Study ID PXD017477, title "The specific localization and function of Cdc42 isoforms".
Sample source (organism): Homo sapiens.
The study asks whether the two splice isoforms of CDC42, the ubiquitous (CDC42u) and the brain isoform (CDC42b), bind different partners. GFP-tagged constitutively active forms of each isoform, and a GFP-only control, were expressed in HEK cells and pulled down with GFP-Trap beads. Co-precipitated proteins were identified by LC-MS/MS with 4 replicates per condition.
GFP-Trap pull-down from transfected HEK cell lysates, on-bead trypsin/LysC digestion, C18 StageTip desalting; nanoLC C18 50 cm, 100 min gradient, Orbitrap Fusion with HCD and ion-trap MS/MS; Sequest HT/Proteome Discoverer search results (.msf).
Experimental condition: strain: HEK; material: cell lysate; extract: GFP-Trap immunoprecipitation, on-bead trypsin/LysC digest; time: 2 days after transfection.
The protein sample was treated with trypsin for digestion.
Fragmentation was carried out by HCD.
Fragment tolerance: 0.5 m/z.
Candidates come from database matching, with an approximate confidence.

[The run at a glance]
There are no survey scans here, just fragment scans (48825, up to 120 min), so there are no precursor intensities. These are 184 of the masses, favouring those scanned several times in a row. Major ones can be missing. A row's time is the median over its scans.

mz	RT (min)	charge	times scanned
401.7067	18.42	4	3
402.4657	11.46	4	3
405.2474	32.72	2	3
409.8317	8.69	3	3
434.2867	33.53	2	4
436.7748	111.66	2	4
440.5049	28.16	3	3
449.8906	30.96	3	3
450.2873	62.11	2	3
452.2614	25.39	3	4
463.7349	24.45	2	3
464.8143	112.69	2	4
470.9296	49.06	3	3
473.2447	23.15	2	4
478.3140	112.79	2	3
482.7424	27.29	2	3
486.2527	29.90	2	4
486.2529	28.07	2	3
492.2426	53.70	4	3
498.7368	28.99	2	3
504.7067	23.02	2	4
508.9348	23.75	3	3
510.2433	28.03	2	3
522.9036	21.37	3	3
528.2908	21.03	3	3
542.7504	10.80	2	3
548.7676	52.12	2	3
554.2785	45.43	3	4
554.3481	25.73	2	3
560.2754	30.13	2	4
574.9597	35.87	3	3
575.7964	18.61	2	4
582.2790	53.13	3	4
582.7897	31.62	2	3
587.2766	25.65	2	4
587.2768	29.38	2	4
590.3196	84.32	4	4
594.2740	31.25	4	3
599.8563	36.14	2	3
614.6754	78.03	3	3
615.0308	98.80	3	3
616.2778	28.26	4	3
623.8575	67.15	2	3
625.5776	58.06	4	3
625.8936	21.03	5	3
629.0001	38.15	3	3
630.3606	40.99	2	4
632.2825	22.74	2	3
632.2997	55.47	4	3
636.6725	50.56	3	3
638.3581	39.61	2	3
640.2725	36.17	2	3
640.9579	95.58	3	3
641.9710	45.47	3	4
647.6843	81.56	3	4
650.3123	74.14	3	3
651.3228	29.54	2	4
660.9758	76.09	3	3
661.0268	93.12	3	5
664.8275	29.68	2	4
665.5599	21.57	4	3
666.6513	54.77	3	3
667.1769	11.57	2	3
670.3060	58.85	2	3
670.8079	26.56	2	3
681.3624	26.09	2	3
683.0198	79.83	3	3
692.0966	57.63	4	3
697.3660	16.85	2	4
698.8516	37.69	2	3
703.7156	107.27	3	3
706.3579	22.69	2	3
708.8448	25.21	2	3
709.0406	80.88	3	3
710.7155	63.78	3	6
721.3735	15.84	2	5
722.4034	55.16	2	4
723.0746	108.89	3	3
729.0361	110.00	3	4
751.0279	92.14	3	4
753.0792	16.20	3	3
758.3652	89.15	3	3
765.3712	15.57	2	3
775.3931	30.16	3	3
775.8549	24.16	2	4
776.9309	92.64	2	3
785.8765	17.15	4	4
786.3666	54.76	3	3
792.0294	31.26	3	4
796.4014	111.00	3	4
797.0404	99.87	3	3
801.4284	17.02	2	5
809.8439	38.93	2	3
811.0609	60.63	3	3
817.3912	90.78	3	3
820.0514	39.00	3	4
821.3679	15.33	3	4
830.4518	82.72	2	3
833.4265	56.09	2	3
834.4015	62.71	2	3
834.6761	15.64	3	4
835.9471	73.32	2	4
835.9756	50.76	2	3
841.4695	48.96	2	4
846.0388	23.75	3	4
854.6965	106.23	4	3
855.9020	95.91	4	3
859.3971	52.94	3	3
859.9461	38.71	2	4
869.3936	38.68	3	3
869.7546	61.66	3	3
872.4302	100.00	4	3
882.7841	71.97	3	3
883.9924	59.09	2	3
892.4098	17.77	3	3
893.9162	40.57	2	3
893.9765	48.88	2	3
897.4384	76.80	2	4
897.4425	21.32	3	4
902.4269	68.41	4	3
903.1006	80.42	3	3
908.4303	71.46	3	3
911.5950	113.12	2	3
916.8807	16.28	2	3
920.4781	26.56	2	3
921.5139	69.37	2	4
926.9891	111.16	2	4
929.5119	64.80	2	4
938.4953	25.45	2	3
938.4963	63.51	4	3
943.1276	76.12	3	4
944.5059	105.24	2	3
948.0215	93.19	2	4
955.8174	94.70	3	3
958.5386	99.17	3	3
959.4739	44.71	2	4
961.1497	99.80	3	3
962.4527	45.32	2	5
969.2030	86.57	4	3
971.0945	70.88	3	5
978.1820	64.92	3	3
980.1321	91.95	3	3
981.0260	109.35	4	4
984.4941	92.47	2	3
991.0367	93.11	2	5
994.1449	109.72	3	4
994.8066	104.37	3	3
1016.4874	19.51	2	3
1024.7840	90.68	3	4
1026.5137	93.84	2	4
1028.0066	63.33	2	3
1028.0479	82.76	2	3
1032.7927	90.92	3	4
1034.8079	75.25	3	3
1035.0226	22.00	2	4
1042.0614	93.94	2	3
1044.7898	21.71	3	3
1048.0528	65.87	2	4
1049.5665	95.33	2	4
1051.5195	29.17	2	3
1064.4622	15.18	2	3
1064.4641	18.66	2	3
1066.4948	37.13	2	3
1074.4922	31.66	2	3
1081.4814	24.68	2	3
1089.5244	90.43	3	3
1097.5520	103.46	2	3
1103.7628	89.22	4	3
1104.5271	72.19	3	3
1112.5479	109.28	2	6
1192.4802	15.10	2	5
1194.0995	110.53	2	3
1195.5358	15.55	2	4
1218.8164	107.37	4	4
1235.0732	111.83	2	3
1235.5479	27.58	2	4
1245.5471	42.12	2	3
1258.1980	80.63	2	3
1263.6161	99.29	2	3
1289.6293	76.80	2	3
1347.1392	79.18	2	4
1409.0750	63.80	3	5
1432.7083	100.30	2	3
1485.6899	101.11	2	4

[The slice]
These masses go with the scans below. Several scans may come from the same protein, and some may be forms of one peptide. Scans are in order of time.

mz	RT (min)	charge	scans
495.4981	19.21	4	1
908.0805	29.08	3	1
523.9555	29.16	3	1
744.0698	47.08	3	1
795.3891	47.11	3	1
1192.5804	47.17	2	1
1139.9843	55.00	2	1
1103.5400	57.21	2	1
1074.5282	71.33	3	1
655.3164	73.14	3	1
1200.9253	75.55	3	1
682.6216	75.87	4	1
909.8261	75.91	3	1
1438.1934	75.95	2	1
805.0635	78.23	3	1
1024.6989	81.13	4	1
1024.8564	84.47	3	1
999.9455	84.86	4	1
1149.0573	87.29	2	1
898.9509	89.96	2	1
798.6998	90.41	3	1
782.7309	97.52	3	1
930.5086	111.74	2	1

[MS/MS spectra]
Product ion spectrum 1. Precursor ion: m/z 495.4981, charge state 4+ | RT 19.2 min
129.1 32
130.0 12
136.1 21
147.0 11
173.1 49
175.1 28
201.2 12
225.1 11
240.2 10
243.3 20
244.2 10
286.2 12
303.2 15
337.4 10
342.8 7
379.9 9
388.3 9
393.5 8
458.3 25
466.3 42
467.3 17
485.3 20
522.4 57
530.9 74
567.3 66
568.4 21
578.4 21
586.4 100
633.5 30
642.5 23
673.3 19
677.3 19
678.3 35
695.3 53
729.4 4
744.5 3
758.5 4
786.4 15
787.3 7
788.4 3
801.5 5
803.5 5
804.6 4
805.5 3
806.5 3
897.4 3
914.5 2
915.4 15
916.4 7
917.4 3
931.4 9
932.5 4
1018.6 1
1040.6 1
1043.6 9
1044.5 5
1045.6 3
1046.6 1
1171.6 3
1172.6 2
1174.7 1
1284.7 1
Candidate sequences:
1. SYREHIEQQIQTYQR - 0.99
Protein: Exocyst complex component 7 (EXOC7, Q9UPT5)
Assigned peaks:
b9²⁺: 586.4
y4: 567.3
b8²⁺: 522.4
y5: 695.3
y3: 466.3
y5-NH3: 678.3
y1: 175.1
b7²⁺: 458.3
imm. Y: 136.1
y4 13C: 568.4
y5-H2O: 677.3
b5: 673.3
y3 13C: 467.3
b6: 786.4
b7: 915.4
y2: 303.2
y2-NH3: 286.2
b5²⁺: 337.4
b8: 1043.6
b6 13C: 787.3
b7 13C: 916.4
b8 13C: 1044.5
a6: 758.5
b7-H2O: 897.4
b9: 1171.6
b9 13C: 1172.6
b10: 1284.7

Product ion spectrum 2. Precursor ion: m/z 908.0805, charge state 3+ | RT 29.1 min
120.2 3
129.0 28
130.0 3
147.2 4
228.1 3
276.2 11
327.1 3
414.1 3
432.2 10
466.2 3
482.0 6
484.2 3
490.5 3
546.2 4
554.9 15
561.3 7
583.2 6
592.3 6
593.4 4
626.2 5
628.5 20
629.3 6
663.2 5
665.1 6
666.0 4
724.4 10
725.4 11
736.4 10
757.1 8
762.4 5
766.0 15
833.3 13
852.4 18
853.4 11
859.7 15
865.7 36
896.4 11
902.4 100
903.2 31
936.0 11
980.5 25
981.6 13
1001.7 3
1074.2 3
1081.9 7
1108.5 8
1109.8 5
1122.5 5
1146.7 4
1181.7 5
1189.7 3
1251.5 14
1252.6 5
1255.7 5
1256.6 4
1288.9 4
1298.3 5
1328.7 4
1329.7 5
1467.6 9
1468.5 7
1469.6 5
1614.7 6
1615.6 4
Candidate sequences:
1. EKLCYVALDSEQEM[+15.9949]AMAASSSSVEK - 0.50
2. EKLCYVALDSEQEMAM[+15.9949]AASSSSVEK - 0.35
Protein: Putative beta-actin-like protein 3 (POTEKP, Q9BYX7)
Assigned peaks under the best match:
y9: 865.7
y1-H2O: 129.0
b11: 1251.5
y2: 276.2
b6 or y14²⁺: 736.4
b11 13C: 1252.6
b10: 1122.5
y1: 147.2

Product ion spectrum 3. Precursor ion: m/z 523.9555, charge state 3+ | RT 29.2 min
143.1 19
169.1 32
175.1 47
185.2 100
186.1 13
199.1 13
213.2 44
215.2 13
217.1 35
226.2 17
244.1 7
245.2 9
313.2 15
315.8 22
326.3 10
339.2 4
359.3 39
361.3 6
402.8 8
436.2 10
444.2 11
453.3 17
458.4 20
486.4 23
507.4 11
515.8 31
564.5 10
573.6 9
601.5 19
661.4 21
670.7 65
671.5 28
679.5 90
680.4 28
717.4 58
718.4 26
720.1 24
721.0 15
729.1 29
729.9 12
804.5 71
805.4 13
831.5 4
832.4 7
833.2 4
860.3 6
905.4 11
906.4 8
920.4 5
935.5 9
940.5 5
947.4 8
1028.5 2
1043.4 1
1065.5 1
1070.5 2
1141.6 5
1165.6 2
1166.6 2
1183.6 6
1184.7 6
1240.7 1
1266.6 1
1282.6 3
Candidate sequences:
1. IVLVDDRECPVRR - 0.90
Protein: Phosphoribosylformylglycinamidine synthase (PFAS, O15067)
Assigned peaks:
a2: 185.2
y11²⁺: 679.5
y1: 175.1
b2: 213.2
y8²⁺: 515.8
y12²⁺: 729.1
y12-H2O²⁺: 720.1
y12³⁺: 486.4
y5²⁺: 315.8
y7²⁺: 458.4
y11³⁺: 453.3
y2-H2O: 313.2
b3: 326.3
y9-H2O²⁺: 564.5
y9²⁺: 573.6
b8: 940.5
b9: 1043.4

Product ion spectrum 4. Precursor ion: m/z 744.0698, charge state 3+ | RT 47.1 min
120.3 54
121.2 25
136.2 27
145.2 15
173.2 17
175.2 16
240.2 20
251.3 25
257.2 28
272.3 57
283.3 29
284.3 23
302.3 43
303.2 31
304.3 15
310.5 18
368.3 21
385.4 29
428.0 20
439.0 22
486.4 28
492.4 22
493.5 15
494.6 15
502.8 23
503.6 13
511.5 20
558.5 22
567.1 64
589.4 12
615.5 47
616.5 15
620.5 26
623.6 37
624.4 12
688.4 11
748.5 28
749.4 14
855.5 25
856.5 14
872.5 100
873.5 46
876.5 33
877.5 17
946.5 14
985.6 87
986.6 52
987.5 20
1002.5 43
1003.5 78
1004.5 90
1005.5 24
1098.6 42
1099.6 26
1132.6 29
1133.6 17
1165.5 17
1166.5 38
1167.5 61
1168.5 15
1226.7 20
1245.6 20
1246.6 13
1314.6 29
Candidate sequences:
1. IHLQQQQQQLLQEETLPR - 0.99
Protein: LIM domain-containing protein 1 (LIMD1, Q9UGP4)
Assigned peaks:
y7: 872.5
b8: 1004.5
y8: 985.6
b9²⁺: 567.1
y2: 272.3
y8 13C: 986.6
y5: 615.5
y7 13C: 873.5
y9: 1098.6
b10²⁺: 623.6
b7: 876.5
y3: 385.4
b9: 1132.6
b6: 748.5
y4: 486.4
b5: 620.5
y9 13C: 1099.6
y7-NH3: 855.5
b2: 251.3
b8 13C: 1005.5
b8²⁺: 502.8
b4: 492.4
b7²⁺: 439.0
y3-NH3: 368.3
b10: 1245.6
y10: 1226.7
b7 13C: 877.5
b9 13C: 1133.6
y1: 175.2
y5 13C: 616.5
b6 13C: 749.4
y7-NH3 13C: 856.5
b10 13C: 1246.6

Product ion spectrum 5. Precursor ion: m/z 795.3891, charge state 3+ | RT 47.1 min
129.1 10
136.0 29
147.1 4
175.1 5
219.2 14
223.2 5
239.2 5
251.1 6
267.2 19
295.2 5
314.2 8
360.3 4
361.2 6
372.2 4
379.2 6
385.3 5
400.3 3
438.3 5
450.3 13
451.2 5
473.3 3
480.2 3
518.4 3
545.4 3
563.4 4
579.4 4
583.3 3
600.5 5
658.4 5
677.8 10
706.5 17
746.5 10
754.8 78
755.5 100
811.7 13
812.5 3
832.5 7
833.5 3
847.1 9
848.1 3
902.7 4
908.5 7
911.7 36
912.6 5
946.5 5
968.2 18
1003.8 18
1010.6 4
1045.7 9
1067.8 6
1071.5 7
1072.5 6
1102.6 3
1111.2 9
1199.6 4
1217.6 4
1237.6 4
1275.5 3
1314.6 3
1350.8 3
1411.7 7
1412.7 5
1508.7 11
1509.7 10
Candidate sequences:
1. YSQAIEALPPDKYGQNESFAR - 0.99
Protein: Dual specificity protein kinase TTK (TTK, P33981)
Assigned peaks:
y13²⁺: 754.8
y16²⁺: 911.7
imm. Y: 136.0
y17²⁺: 968.2
y18²⁺: 1003.8
y12²⁺: 706.5
y14²⁺: 811.7
b4: 450.3
y13: 1508.7
y13 13C: 1509.7
y15²⁺: 847.1
y20²⁺: 1111.2
y9: 1071.5
y8: 908.5
y12: 1411.7
b3: 379.2
b2: 251.1
b3-H2O: 361.2
y19²⁺: 1067.8
y9 13C: 1072.5
a2: 223.2
y10²⁺: 600.5
y1: 175.1
b4 13C: 451.2
y12 13C: 1412.7
y10: 1199.6
b5: 563.4
y11: 1314.6
y4: 480.2

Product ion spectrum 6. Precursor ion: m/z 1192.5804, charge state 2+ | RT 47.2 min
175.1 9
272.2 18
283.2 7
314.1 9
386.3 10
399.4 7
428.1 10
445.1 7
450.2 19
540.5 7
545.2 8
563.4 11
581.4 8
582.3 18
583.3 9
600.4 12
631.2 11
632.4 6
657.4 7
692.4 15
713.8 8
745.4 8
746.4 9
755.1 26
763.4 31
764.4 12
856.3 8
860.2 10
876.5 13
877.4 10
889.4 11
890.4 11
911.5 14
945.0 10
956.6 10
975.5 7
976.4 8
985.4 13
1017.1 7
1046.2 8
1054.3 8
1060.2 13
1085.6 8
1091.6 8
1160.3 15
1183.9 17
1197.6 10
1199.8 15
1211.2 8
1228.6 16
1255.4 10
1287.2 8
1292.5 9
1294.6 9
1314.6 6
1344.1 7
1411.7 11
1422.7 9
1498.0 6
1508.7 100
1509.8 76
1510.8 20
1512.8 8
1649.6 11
The same neutral mass as scan 5, at another charge and at about the same time. Shared peaks include that scan's y1, y10, y10²⁺, y11, y12, y13, y13²⁺ and y16²⁺.
Candidate sequences:
1. YSQAIEALPPDKYGQNESFAR - 0.99
Protein: Dual specificity protein kinase TTK (TTK, P33981)
Assigned peaks:
y13: 1508.7
y13 13C: 1509.8
b7: 763.4
y13²⁺: 755.1
b4: 450.2
p-H2O²⁺: 1183.9
b6: 692.4
y10: 1199.8
y16²⁺: 911.5
b8: 876.5
y10²⁺: 600.4
b7 13C: 764.4
b5: 563.4
y12: 1411.7
b9-NH3: 956.6
b7-NH3: 746.4
y1: 175.1
b7-H2O: 745.4
b12²⁺: 657.4
y11: 1314.6

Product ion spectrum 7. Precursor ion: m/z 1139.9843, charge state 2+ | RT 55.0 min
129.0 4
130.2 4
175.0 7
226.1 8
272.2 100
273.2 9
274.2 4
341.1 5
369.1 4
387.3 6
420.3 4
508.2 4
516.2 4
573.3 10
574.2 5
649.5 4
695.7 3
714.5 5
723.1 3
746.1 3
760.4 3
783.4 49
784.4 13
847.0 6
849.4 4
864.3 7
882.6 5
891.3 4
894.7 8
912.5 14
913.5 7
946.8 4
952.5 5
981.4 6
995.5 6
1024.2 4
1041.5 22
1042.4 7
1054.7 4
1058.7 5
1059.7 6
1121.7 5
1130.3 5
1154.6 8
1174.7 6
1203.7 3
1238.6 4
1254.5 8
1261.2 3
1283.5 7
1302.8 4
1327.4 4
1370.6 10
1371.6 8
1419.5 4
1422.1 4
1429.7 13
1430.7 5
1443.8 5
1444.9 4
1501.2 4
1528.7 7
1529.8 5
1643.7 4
Candidate sequences:
1. GSVSDCSDGTSELEEPLGEDPR - 0.90
Protein: ETS domain-containing transcription factor ERF (ERF, P50548)
Assigned peaks:
y2: 272.2
y7: 783.4
y9: 1041.5
y8: 912.5
y7 13C: 784.4
y12: 1370.6
y5: 573.3
y10: 1154.6
b3-H2O: 226.1
y12 13C: 1371.6
y11: 1283.5
y14: 1528.7
y8 13C: 913.5
y9 13C: 1042.4
y1: 175.0
y3: 387.3
y14 13C: 1529.8
b10-H2O: 891.3
y4: 516.2
y3-H2O: 369.1
y15: 1643.7

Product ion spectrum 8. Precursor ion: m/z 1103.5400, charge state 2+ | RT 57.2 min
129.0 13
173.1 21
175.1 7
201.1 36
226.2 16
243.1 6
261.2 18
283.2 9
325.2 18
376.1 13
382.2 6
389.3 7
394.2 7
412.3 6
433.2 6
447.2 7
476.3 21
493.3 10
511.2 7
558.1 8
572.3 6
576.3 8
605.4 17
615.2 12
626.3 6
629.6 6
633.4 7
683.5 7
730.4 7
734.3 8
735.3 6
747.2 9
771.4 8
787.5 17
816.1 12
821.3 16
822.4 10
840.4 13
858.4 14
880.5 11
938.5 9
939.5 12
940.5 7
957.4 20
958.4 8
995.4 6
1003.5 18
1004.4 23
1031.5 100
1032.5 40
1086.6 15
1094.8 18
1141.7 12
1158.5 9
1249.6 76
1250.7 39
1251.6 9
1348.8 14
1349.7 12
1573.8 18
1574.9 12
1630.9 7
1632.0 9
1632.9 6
Candidate sequences:
1. TVMDEGPQVFAPLSEESKNK - 0.99
Protein: Centromere/kinetochore protein zw10 homolog (ZW10, O43264)
Assigned peaks:
y9: 1031.5
y11: 1249.6
y9 13C: 1032.5
y11 13C: 1250.7
b2: 201.1
y4: 476.3
a2: 173.1
b9: 957.4
y14: 1573.8
y2: 261.2
y18²⁺: 1003.5
p-H2O²⁺: 1094.8
y5: 605.4
y14²⁺: 787.5
y7: 821.3
b10-H2O: 1086.6
y12: 1348.8
b8: 858.4
y1-H2O: 129.0
b8-H2O: 840.4
y12 13C: 1349.7
y14 13C: 1574.9
b6-H2O: 615.2
y15²⁺: 816.1
b9-H2O: 939.5
y16²⁺: 880.5
y7 13C: 822.4
b11-NH3: 1158.5
b5: 576.3
b9 13C: 958.4
b5-H2O: 558.1
y6: 734.3
y3: 389.3
b4: 447.2
b7: 730.4
b6: 633.4
y15: 1630.9
y2-H2O: 243.1

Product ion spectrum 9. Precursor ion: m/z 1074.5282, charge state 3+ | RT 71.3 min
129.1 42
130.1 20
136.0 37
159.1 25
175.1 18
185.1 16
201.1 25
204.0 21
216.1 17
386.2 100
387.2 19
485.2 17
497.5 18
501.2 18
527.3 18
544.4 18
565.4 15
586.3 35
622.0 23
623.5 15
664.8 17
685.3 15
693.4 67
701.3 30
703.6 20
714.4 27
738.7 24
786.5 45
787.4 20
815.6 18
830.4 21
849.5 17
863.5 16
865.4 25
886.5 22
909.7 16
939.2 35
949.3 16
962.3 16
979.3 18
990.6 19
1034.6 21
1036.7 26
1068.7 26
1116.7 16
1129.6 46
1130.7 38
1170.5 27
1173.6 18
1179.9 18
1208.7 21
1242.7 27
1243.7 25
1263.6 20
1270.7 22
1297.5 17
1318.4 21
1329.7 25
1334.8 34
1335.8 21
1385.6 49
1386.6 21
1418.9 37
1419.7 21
Candidate sequences:
1. SLGIRPNYIDIYSASWGPDDDGKTVDGPGR - 0.90
Protein: Proprotein convertase subtilisin/kexin type 6 (PCSK6, P29122)
Assigned peaks:
y4: 386.2
y14²⁺: 693.4
y14: 1385.6
b10: 1129.6
y15²⁺: 786.5
b10 13C: 1130.7
b26²⁺: 1418.9
imm. Y: 136.0
y7: 701.3
b11 or y23²⁺: 1242.7
p-H2O³⁺: 1068.7
y17²⁺: 865.4
b2: 201.1
imm. W: 159.1
b11²⁺: 622.0
y9: 886.5
y14 13C: 1386.6
b12²⁺: 703.6
y19²⁺: 990.6
y4 13C: 387.2
b5: 527.3
y1: 175.1
y5: 501.2
y13²⁺: 664.8
y11: 1116.7
b10²⁺: 565.4

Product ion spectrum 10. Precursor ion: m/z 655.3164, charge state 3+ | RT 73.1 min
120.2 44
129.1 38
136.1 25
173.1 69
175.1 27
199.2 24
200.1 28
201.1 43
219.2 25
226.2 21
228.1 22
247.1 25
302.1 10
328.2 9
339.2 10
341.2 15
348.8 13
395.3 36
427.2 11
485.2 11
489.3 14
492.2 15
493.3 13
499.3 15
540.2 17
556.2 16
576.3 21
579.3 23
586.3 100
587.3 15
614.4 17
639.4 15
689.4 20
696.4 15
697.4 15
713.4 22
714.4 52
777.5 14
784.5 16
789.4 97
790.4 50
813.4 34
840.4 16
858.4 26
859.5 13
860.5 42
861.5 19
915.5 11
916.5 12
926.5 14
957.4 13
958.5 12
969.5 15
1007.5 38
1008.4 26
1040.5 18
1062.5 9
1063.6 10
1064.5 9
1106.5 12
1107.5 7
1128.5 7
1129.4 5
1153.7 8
Compared with scan 8, this peptide measures about 242.14 Da lighter. The peaks in common include scan 8's b2, b5, b8 and b9. Moved by the same mass: that scan's y6 to 492.2 (y4 here), y7 to 579.3 (y5 here), y9 to 789.4 (y7 here), y11 to 1007.5 (y9 here), y12 to 1106.5 (y10 here).
Candidate sequences:
1. TVMDEGPQVFAPLSEESK - 0.90
Protein: Centromere/kinetochore protein zw10 homolog (ZW10, O43264)
Assigned peaks:
y7: 789.4
a2: 173.1
y7 13C: 790.4
imm. F: 120.2
b2: 201.1
y8: 860.5
y1-H2O: 129.1
y9: 1007.5
y7²⁺: 395.3
b8: 858.4
y9 13C: 1008.4
y5: 579.3
b5: 576.3
y8 13C: 861.5
b8-H2O: 840.4
y4: 492.2
b9: 957.4
b8 13C: 859.5
y10: 1106.5
y10 13C: 1107.5

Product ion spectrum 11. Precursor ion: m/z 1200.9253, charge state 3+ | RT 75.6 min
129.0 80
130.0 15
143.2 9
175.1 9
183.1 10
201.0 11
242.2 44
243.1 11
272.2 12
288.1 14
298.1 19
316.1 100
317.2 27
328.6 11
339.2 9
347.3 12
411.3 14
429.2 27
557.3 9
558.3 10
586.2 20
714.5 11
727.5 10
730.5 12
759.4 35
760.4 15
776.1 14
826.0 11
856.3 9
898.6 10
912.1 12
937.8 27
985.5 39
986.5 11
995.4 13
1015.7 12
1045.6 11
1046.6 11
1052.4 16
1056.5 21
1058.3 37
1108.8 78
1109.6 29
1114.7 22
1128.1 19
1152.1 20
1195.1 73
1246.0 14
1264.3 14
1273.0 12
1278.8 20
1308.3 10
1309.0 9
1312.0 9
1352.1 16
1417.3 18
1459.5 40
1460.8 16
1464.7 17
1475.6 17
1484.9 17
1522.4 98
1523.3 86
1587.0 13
Candidate sequences:
1. EWIKPIMFSGGIGSMEADHISKEAPEPGMEVVK at M+1 - 0.90
Protein: Phosphoribosylformylglycinamidine synthase (PFAS, O15067)
Assigned peaks:
b2: 316.1
y29²⁺: 1522.4
y1-H2O: 129.0
y9: 985.5
y30³⁺: 1058.3
y7: 759.4
b3: 429.2
y10: 1056.5
b2-H2O: 298.1
y27²⁺: 1417.3
y28-H2O²⁺: 1464.7
y7 13C: 760.4
a2: 288.1
b23²⁺: 1273.0
b8: 1045.6
y15²⁺: 826.0
y9 13C: 986.5
b24²⁺: 1308.3
b7: 898.6
b4: 557.3

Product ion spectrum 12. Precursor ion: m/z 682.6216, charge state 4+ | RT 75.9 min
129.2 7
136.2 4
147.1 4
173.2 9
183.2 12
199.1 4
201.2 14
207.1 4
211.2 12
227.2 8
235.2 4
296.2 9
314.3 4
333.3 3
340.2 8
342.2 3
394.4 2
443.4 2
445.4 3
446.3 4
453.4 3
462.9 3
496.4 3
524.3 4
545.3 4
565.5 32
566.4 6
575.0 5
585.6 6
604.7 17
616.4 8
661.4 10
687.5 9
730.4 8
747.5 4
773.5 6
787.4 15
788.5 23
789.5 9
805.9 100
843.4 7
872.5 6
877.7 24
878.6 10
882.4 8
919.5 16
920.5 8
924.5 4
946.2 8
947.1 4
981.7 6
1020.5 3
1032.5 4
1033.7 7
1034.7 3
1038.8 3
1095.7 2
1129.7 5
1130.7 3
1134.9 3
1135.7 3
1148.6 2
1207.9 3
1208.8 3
Candidate sequences:
1. ISIPELLAHPYVQIQTHPVNQMAK - 0.99
Protein: Dual specificity protein kinase TTK (TTK, P33981)
Assigned peaks:
y15²⁺: 877.7
y7: 787.4
b2: 201.2
b2-H2O: 183.2
a2: 173.2
b3-H2O or y5²⁺: 296.2
y19³⁺: 730.4
y16²⁺: 946.2
y1-H2O: 129.2
y17²⁺: 981.7
y13²⁺: 747.5
imm. Y: 136.2
y1: 147.1
y8: 924.5
b3: 314.3
y8²⁺: 462.9
y21²⁺: 1207.9

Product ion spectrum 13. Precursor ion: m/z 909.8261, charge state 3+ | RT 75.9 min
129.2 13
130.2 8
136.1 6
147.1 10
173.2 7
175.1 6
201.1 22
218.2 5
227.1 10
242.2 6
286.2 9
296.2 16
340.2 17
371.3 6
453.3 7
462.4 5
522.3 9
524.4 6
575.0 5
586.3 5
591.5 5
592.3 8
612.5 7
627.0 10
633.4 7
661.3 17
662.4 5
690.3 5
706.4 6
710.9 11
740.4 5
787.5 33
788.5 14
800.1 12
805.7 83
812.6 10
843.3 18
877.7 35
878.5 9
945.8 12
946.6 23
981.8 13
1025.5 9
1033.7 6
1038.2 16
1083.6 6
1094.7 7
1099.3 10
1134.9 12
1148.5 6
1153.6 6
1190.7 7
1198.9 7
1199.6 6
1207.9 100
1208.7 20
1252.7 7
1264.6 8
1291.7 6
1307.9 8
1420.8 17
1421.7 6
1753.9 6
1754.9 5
The same neutral mass as scan 12, at another charge and at about the same time. The peaks in common include scan 12's b2, y1, y7, y15²⁺, y16²⁺, y17²⁺ and y21²⁺.
Candidate sequences:
1. ISIPELLAHPYVQIQTHPVNQMAK - 0.99
Protein: Dual specificity protein kinase TTK (TTK, P33981)
Assigned peaks:
y21²⁺: 1207.9
y21³⁺: 805.7
y15²⁺: 877.7
y7: 787.5
b2: 201.1
y22³⁺ or b15-H2O²⁺: 843.3
y18²⁺: 1038.2
b3-H2O or y5²⁺: 296.2
y7 13C: 788.5
y1-H2O: 129.2
y17²⁺: 981.8
y16²⁺: 945.8
y1: 147.1
y9: 1025.5
a3: 286.2
b5-H2O: 522.3
y22²⁺: 1264.6
y23²⁺: 1307.9
a2: 173.2
y19²⁺: 1094.7
y10: 1153.6
y3²⁺: 175.1
imm. Y: 136.1
y15: 1753.9
y5: 591.5
y6: 690.3
y2: 218.2
y15 13C: 1754.9

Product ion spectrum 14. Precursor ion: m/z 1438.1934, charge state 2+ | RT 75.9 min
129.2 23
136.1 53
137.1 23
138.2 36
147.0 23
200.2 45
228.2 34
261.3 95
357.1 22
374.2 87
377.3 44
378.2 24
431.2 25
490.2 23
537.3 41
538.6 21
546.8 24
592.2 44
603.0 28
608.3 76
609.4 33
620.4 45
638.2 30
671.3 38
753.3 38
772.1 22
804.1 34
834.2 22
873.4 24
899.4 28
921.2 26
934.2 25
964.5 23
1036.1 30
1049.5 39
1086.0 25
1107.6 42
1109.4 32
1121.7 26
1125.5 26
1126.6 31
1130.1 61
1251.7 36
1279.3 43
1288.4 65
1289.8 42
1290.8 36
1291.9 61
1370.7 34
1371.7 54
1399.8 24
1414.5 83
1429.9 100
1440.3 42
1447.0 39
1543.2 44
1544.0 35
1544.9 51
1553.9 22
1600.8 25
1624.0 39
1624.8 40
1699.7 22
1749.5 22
Candidate sequences:
1. YVNLEEADNQTLDSYRNEIAYLNK - 0.90
Protein: Dual specificity protein kinase TTK (TTK, P33981)
Assigned peaks:
y2: 261.3
y3: 374.2
y5: 608.3
b3: 377.3
y4: 537.3
b21²⁺: 1251.7
y11: 1370.7
y5 13C: 609.4
b19-H2O²⁺: 1125.5
y1: 147.0
y1-H2O: 129.2
b4: 490.2
y8: 964.5
y3-NH3: 357.1

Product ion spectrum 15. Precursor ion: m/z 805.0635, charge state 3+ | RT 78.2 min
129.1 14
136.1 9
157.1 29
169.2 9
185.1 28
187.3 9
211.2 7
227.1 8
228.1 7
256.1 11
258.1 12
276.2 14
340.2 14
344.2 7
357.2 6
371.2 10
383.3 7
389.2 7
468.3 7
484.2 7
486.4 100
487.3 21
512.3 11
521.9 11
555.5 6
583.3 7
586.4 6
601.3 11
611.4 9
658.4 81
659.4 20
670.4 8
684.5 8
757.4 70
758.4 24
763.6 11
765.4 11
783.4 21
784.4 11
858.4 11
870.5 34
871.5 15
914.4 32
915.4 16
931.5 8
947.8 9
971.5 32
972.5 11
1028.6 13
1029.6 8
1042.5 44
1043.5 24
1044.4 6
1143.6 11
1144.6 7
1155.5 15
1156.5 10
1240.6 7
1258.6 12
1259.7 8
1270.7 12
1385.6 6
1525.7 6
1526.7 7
Candidate sequences:
1. ALASCHSLMQLDDGTLVGDPLEK - 0.90
Protein: Endoplasmic reticulum transmembrane helix translocase (ATP13A1, Q9HD20)
Assigned peaks:
y4: 486.4
y6: 658.4
y7: 757.4
b10: 1042.5
y8: 870.5
y9: 971.5
b9: 914.4
a2: 157.1
b2: 185.1
b10 13C: 1043.5
y7 13C: 758.4
y4 13C: 487.3
b8: 783.4
y6 13C: 659.4
b9 13C: 915.4
y8 13C: 871.5
b11: 1155.5
y1-H2O: 129.1
y2: 276.2
y10: 1028.6
y12: 1258.6
y2-H2O: 258.1
b12: 1270.7
b10²⁺: 521.9
y9 13C: 972.5
y11: 1143.6
y5: 601.3
b3: 256.1
b15-H2O²⁺: 763.6
b8 13C: 784.4
b8-H2O: 765.4
y3-H2O: 371.2
b11 13C: 1156.5
b13-H2O²⁺: 684.5
y12 13C: 1259.7
y10 13C: 1029.6
b7: 670.4
y3: 389.2
y4-H2O: 468.3
b15-NH3: 1526.7
y11 13C: 1144.6
y12-H2O: 1240.6
b15-H2O: 1525.7
b13: 1385.6

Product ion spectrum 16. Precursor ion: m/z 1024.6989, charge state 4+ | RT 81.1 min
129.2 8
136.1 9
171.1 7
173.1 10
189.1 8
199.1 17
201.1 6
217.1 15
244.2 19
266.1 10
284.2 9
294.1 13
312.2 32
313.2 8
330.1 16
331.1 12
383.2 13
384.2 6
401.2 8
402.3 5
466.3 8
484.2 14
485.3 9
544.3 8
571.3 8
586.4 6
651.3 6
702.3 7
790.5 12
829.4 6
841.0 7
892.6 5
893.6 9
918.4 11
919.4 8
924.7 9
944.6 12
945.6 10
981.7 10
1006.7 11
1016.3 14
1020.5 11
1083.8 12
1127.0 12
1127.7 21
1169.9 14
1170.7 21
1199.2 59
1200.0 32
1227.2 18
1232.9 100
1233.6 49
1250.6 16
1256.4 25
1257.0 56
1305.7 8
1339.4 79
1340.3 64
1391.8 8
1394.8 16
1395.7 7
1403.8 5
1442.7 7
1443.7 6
Candidate sequences: no reliable match

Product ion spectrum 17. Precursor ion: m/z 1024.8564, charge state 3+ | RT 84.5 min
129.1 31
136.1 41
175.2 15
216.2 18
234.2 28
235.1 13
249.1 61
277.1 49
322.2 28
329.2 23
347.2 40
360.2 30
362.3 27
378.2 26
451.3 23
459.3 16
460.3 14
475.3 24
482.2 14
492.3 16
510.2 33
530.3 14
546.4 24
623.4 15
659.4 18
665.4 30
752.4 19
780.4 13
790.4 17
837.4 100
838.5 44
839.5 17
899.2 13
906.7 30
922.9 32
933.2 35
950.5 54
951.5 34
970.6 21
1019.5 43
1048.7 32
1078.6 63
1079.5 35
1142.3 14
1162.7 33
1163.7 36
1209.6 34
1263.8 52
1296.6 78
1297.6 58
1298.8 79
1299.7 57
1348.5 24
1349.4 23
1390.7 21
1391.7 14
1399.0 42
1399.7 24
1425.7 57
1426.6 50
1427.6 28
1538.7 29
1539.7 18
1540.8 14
Candidate sequences:
1. YLTVATVFRGPMSMKEVDEQMLAIQSK - 0.99
Protein: Tubulin beta-6 chain (TUBB6, Q9BUF5)
Assigned peaks:
y23²⁺: 1298.8
a2: 249.1
b2: 277.1
y25²⁺: 1399.0
imm. Y: 136.1
y25³⁺: 933.2
y10: 1162.7
y1-H2O: 129.1
b16²⁺: 906.7
b3-H2O: 360.2
y2: 234.2
y3: 362.3
b3: 378.2
y4: 475.3
y24²⁺: 1348.5
y5: 546.4
y12: 1390.7
y2-H2O: 216.2
y6: 659.4
y7: 790.4
b4-H2O: 459.3
y16³⁺: 623.4
b5-H2O: 530.3
b20²⁺: 1142.3
y12 13C: 1391.7

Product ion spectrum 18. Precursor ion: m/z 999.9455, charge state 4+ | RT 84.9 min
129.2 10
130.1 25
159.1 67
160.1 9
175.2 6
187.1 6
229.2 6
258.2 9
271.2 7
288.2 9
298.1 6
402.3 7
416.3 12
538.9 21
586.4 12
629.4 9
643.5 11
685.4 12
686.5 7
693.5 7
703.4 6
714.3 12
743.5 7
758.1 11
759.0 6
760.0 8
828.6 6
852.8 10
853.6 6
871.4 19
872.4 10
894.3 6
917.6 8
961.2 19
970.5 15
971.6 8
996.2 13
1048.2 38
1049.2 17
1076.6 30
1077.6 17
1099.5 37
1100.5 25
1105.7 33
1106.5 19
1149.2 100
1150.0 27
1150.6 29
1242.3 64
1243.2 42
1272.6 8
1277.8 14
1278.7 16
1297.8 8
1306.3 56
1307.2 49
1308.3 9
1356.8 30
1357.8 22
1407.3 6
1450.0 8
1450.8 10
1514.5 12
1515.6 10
Candidate sequences:
1. MRNPWGEVEWTGAWSDSSSEWNNVDPYERDQLR - 0.99
Protein: Calpain-1 catalytic subunit (CAPN1, P07384)
Assigned peaks:
y19²⁺: 1149.2
imm. W: 159.1
y20²⁺: 1242.3
y22²⁺: 1306.3
y17²⁺: 1048.2
b9: 1099.5
y18²⁺: 1105.7
y8: 1076.6
y23²⁺: 1356.8
b9 13C: 1100.5
y8²⁺: 538.9
b7: 871.4
y8 13C: 1077.6
b8: 970.5
y21²⁺: 1277.8
y3: 416.3
y25²⁺: 1514.5
a6: 714.3
b5: 685.4
b10²⁺: 643.5
b13²⁺: 758.1
b7 13C: 872.4
y2 or b2: 288.2
y10-H2O: 1272.6
y12²⁺: 760.0
y14²⁺: 917.6
y24²⁺: 1450.0
b8 13C: 971.6
b3: 402.3
b15²⁺: 894.3
y1: 175.2
y20³⁺: 828.6

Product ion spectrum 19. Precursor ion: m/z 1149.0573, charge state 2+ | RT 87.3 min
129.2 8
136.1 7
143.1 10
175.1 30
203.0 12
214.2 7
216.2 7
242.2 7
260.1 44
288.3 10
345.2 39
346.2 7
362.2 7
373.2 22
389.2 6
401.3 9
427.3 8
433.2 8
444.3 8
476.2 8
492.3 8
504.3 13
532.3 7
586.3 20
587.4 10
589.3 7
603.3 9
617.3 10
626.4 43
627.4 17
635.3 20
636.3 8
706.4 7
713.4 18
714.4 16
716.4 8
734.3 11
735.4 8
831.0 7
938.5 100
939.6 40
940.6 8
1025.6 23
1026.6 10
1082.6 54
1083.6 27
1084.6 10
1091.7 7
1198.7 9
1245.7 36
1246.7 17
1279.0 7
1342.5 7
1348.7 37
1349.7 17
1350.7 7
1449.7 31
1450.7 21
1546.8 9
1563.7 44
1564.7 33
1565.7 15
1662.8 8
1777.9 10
Candidate sequences:
1. MAGIFDVNTCYGSPQSPQLIR - 0.90
Protein: Nucleoporin NDC1 (NDC1, Q9BTX1)
Assigned peaks:
y8: 938.5
y10: 1082.6
b3: 260.1
y14: 1563.7
y5: 626.4
y8 13C: 939.6
a4: 345.2
y12: 1348.7
y11: 1245.7
y14 13C: 1564.7
y13: 1449.7
y1 or a2: 175.1
y9: 1025.6
b4: 373.2
y13 13C: 1450.7
b6: 635.3
y6: 713.4
y12 13C: 1349.7
y5 13C: 627.4
y11 13C: 1246.7
b2: 203.0
b7: 734.3
y16: 1777.9
b6-H2O: 617.3
y9 13C: 1026.6
y2: 288.3
y3: 401.3
y14-NH3: 1546.8
b6 13C: 636.3
b7-H2O or y13-H2O²⁺: 716.4
a5: 492.3
y15: 1662.8
b3-H2O: 242.2
imm. Y: 136.1
a7: 706.4
b13-NH3: 1342.5

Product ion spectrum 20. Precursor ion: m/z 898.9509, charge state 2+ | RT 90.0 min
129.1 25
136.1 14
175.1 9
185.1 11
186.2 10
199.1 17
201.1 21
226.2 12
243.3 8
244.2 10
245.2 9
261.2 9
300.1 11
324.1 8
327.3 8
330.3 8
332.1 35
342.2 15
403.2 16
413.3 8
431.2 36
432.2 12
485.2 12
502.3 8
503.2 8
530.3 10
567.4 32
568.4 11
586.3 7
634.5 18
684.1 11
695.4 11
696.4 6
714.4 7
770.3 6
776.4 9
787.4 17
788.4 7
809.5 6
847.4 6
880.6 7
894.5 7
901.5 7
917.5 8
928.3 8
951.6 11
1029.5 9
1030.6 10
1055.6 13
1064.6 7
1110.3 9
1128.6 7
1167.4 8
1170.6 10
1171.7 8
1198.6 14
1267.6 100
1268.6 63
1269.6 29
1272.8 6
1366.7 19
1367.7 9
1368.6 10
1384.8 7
Candidate sequences:
1. AEMVVPDFSELFKER - 0.99
Protein: Endoplasmic reticulum transmembrane helix translocase (ATP13A1, Q9HD20)
Assigned peaks:
y10: 1267.6
y10 13C: 1268.6
b4: 431.2
b3: 332.1
b2: 201.1
y11: 1366.7
y10²⁺: 634.5
a4: 403.2
y8: 1055.6
y3: 432.2
y11²⁺: 684.1
b5: 530.3
y9: 1170.6
y1: 175.1
y11 13C: 1367.7
a5: 502.3
y9 13C: 1171.7
a7: 714.4

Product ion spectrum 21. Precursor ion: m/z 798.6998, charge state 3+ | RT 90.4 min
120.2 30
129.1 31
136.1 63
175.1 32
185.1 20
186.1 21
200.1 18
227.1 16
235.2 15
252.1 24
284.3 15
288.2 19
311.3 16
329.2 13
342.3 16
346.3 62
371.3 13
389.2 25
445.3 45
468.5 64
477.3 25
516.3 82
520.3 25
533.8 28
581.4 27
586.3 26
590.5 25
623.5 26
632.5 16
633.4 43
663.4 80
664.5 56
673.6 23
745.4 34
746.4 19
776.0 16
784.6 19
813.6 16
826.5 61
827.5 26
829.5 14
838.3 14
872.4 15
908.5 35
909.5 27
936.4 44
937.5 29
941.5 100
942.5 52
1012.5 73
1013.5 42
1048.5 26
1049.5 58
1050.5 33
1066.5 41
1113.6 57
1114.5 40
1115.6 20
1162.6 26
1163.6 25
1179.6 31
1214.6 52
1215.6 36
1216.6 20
Candidate sequences:
1. SSSSSSASCNVVGSSLSSFGVSGASR - 0.90
Protein: Transcription factor Sp8 (SP8, Q8IXZ3)
Assigned peaks:
y20²⁺: 936.4
y7: 633.4
y1 or b2: 175.1
imm. F: 120.2
y5: 477.3
b19-H2O²⁺: 872.4

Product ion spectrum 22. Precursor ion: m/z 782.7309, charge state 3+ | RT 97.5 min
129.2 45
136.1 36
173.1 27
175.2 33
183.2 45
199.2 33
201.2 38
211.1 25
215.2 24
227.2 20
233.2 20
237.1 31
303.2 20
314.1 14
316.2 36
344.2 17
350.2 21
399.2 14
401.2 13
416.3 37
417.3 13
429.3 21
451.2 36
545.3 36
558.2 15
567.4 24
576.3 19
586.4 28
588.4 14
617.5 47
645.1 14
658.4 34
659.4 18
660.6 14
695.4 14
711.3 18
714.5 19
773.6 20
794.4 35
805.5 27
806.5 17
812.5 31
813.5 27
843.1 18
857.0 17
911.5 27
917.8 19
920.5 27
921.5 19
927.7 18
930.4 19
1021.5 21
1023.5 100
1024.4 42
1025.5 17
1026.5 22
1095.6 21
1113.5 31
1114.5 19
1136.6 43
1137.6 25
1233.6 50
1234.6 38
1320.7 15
Candidate sequences:
1. VHLTPYTVDSPICDFLELQR - 0.90
Protein: Cell cycle and apoptosis regulator protein 2 (CCAR2, Q8N163)
Assigned peaks:
y8: 1023.5
y10: 1233.6
y10²⁺: 617.5
y9: 1136.6
y8 13C: 1024.4
y10 13C: 1234.6
y3: 416.3
imm. Y: 136.1
y4: 545.3
b4: 451.2
b7-H2O: 794.4
y5: 658.4
y1: 175.2
b2: 237.1
b7: 812.5
b10: 1113.5
y6: 805.5
y7: 920.5
b8: 911.5
y9 13C: 1137.6
b9: 1026.5
b10-H2O: 1095.6
b3: 350.2
y2: 303.2
y7 13C: 921.5
b10 13C: 1114.5
y5 13C: 659.4
b6: 711.3
y6 13C: 806.5
y11: 1320.7
y3-NH3: 399.2
y3 13C: 417.3

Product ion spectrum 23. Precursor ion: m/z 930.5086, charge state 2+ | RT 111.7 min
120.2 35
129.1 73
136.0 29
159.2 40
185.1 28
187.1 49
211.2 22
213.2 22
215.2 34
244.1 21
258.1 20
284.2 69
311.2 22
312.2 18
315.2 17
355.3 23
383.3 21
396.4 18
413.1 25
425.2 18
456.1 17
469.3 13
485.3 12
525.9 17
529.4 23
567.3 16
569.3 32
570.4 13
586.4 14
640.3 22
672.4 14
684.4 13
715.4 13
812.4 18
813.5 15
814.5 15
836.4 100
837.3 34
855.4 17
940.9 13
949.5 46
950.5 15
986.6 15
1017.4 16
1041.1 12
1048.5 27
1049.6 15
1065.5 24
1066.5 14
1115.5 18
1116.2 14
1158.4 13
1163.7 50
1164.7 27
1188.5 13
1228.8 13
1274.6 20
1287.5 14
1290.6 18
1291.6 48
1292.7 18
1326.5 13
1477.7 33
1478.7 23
Candidate sequences:
1. LGIVWQDVLPVNIYCK - 0.90
Protein: Centromere/kinetochore protein zw10 homolog (ZW10, O43264)
Assigned peaks:
y7: 836.4
y1-H2O: 129.1
b3: 284.2
y10: 1163.7
y11: 1291.6
y8: 949.5
imm. W: 159.2
y7 13C: 837.3
y12: 1477.7
b5: 569.3
imm. Y: 136.0
y10 13C: 1164.7
y9: 1048.5
y3: 413.1
a4: 355.3
y12 13C: 1478.7
y5: 640.3
b4: 383.3
y11-NH3: 1274.6
y11 13C: 1292.7
b7: 812.4
y9 13C: 1049.6
y8 13C: 950.5
b5 13C: 570.4

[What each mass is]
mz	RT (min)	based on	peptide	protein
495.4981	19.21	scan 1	SYREHIEQQIQTYQR	EXOC7
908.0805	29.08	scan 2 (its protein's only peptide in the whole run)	EKLCYVALDSEQEM[+15.9949]AMAASSSSVEK (site uncertain)	POTEKP (rests on one peptide)
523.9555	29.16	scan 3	IVLVDDRECPVRR	PFAS
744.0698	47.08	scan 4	IHLQQQQQQLLQEETLPR	LIMD1
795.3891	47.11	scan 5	YSQAIEALPPDKYGQNESFAR	TTK
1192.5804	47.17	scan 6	YSQAIEALPPDKYGQNESFAR	TTK
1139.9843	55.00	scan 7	GSVSDCSDGTSELEEPLGEDPR	ERF
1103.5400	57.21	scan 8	TVMDEGPQVFAPLSEESKNK	ZW10
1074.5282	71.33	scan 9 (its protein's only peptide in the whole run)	SLGIRPNYIDIYSASWGPDDDGKTVDGPGR	PCSK6 (rests on one peptide)
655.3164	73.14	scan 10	TVMDEGPQVFAPLSEESK	ZW10
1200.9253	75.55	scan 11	EWIKPIMFSGGIGSMEADHISKEAPEPGMEVVK at M+1	PFAS
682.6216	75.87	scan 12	ISIPELLAHPYVQIQTHPVNQMAK	TTK
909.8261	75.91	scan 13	ISIPELLAHPYVQIQTHPVNQMAK	TTK
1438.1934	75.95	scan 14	YVNLEEADNQTLDSYRNEIAYLNK	TTK
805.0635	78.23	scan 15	ALASCHSLMQLDDGTLVGDPLEK	ATP13A1
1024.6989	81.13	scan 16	unknown	-
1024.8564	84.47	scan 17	YLTVATVFRGPMSMKEVDEQMLAIQSK	TUBB6
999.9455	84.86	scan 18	MRNPWGEVEWTGAWSDSSSEWNNVDPYERDQLR	CAPN1
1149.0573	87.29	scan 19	MAGIFDVNTCYGSPQSPQLIR	NDC1
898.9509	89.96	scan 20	AEMVVPDFSELFKER	ATP13A1
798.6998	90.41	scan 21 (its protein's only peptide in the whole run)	SSSSSSASCNVVGSSLSSFGVSGASR	SP8 (rests on one peptide)
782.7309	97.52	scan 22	VHLTPYTVDSPICDFLELQR	CCAR2
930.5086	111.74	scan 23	LGIVWQDVLPVNIYCK	ZW10

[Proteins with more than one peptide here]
- Scans 3 and 11: 2 peptides of Phosphoribosylformylglycinamidine synthase (PFAS, O15067). These scans cover residues 419-451 and 598-610 of its 1338 residues.
- Scans 5, 6, 12, 13 and 14: 3 peptides of Dual specificity protein kinase TTK (TTK, P33981). These scans cover residues 91-111, 554-577 and 780-803 of its 857 residues.
- Scans 8, 10 and 23: 3 peptides of Centromere/kinetochore protein zw10 homolog (ZW10, O43264). These scans cover residues 636-651 and 688-707 of its 779 residues.
- Scans 15 and 20: 2 peptides of Endoplasmic reticulum transmembrane helix translocase (ATP13A1, Q9HD20). These scans cover residues 227-241 and 570-592 of its 1204 residues.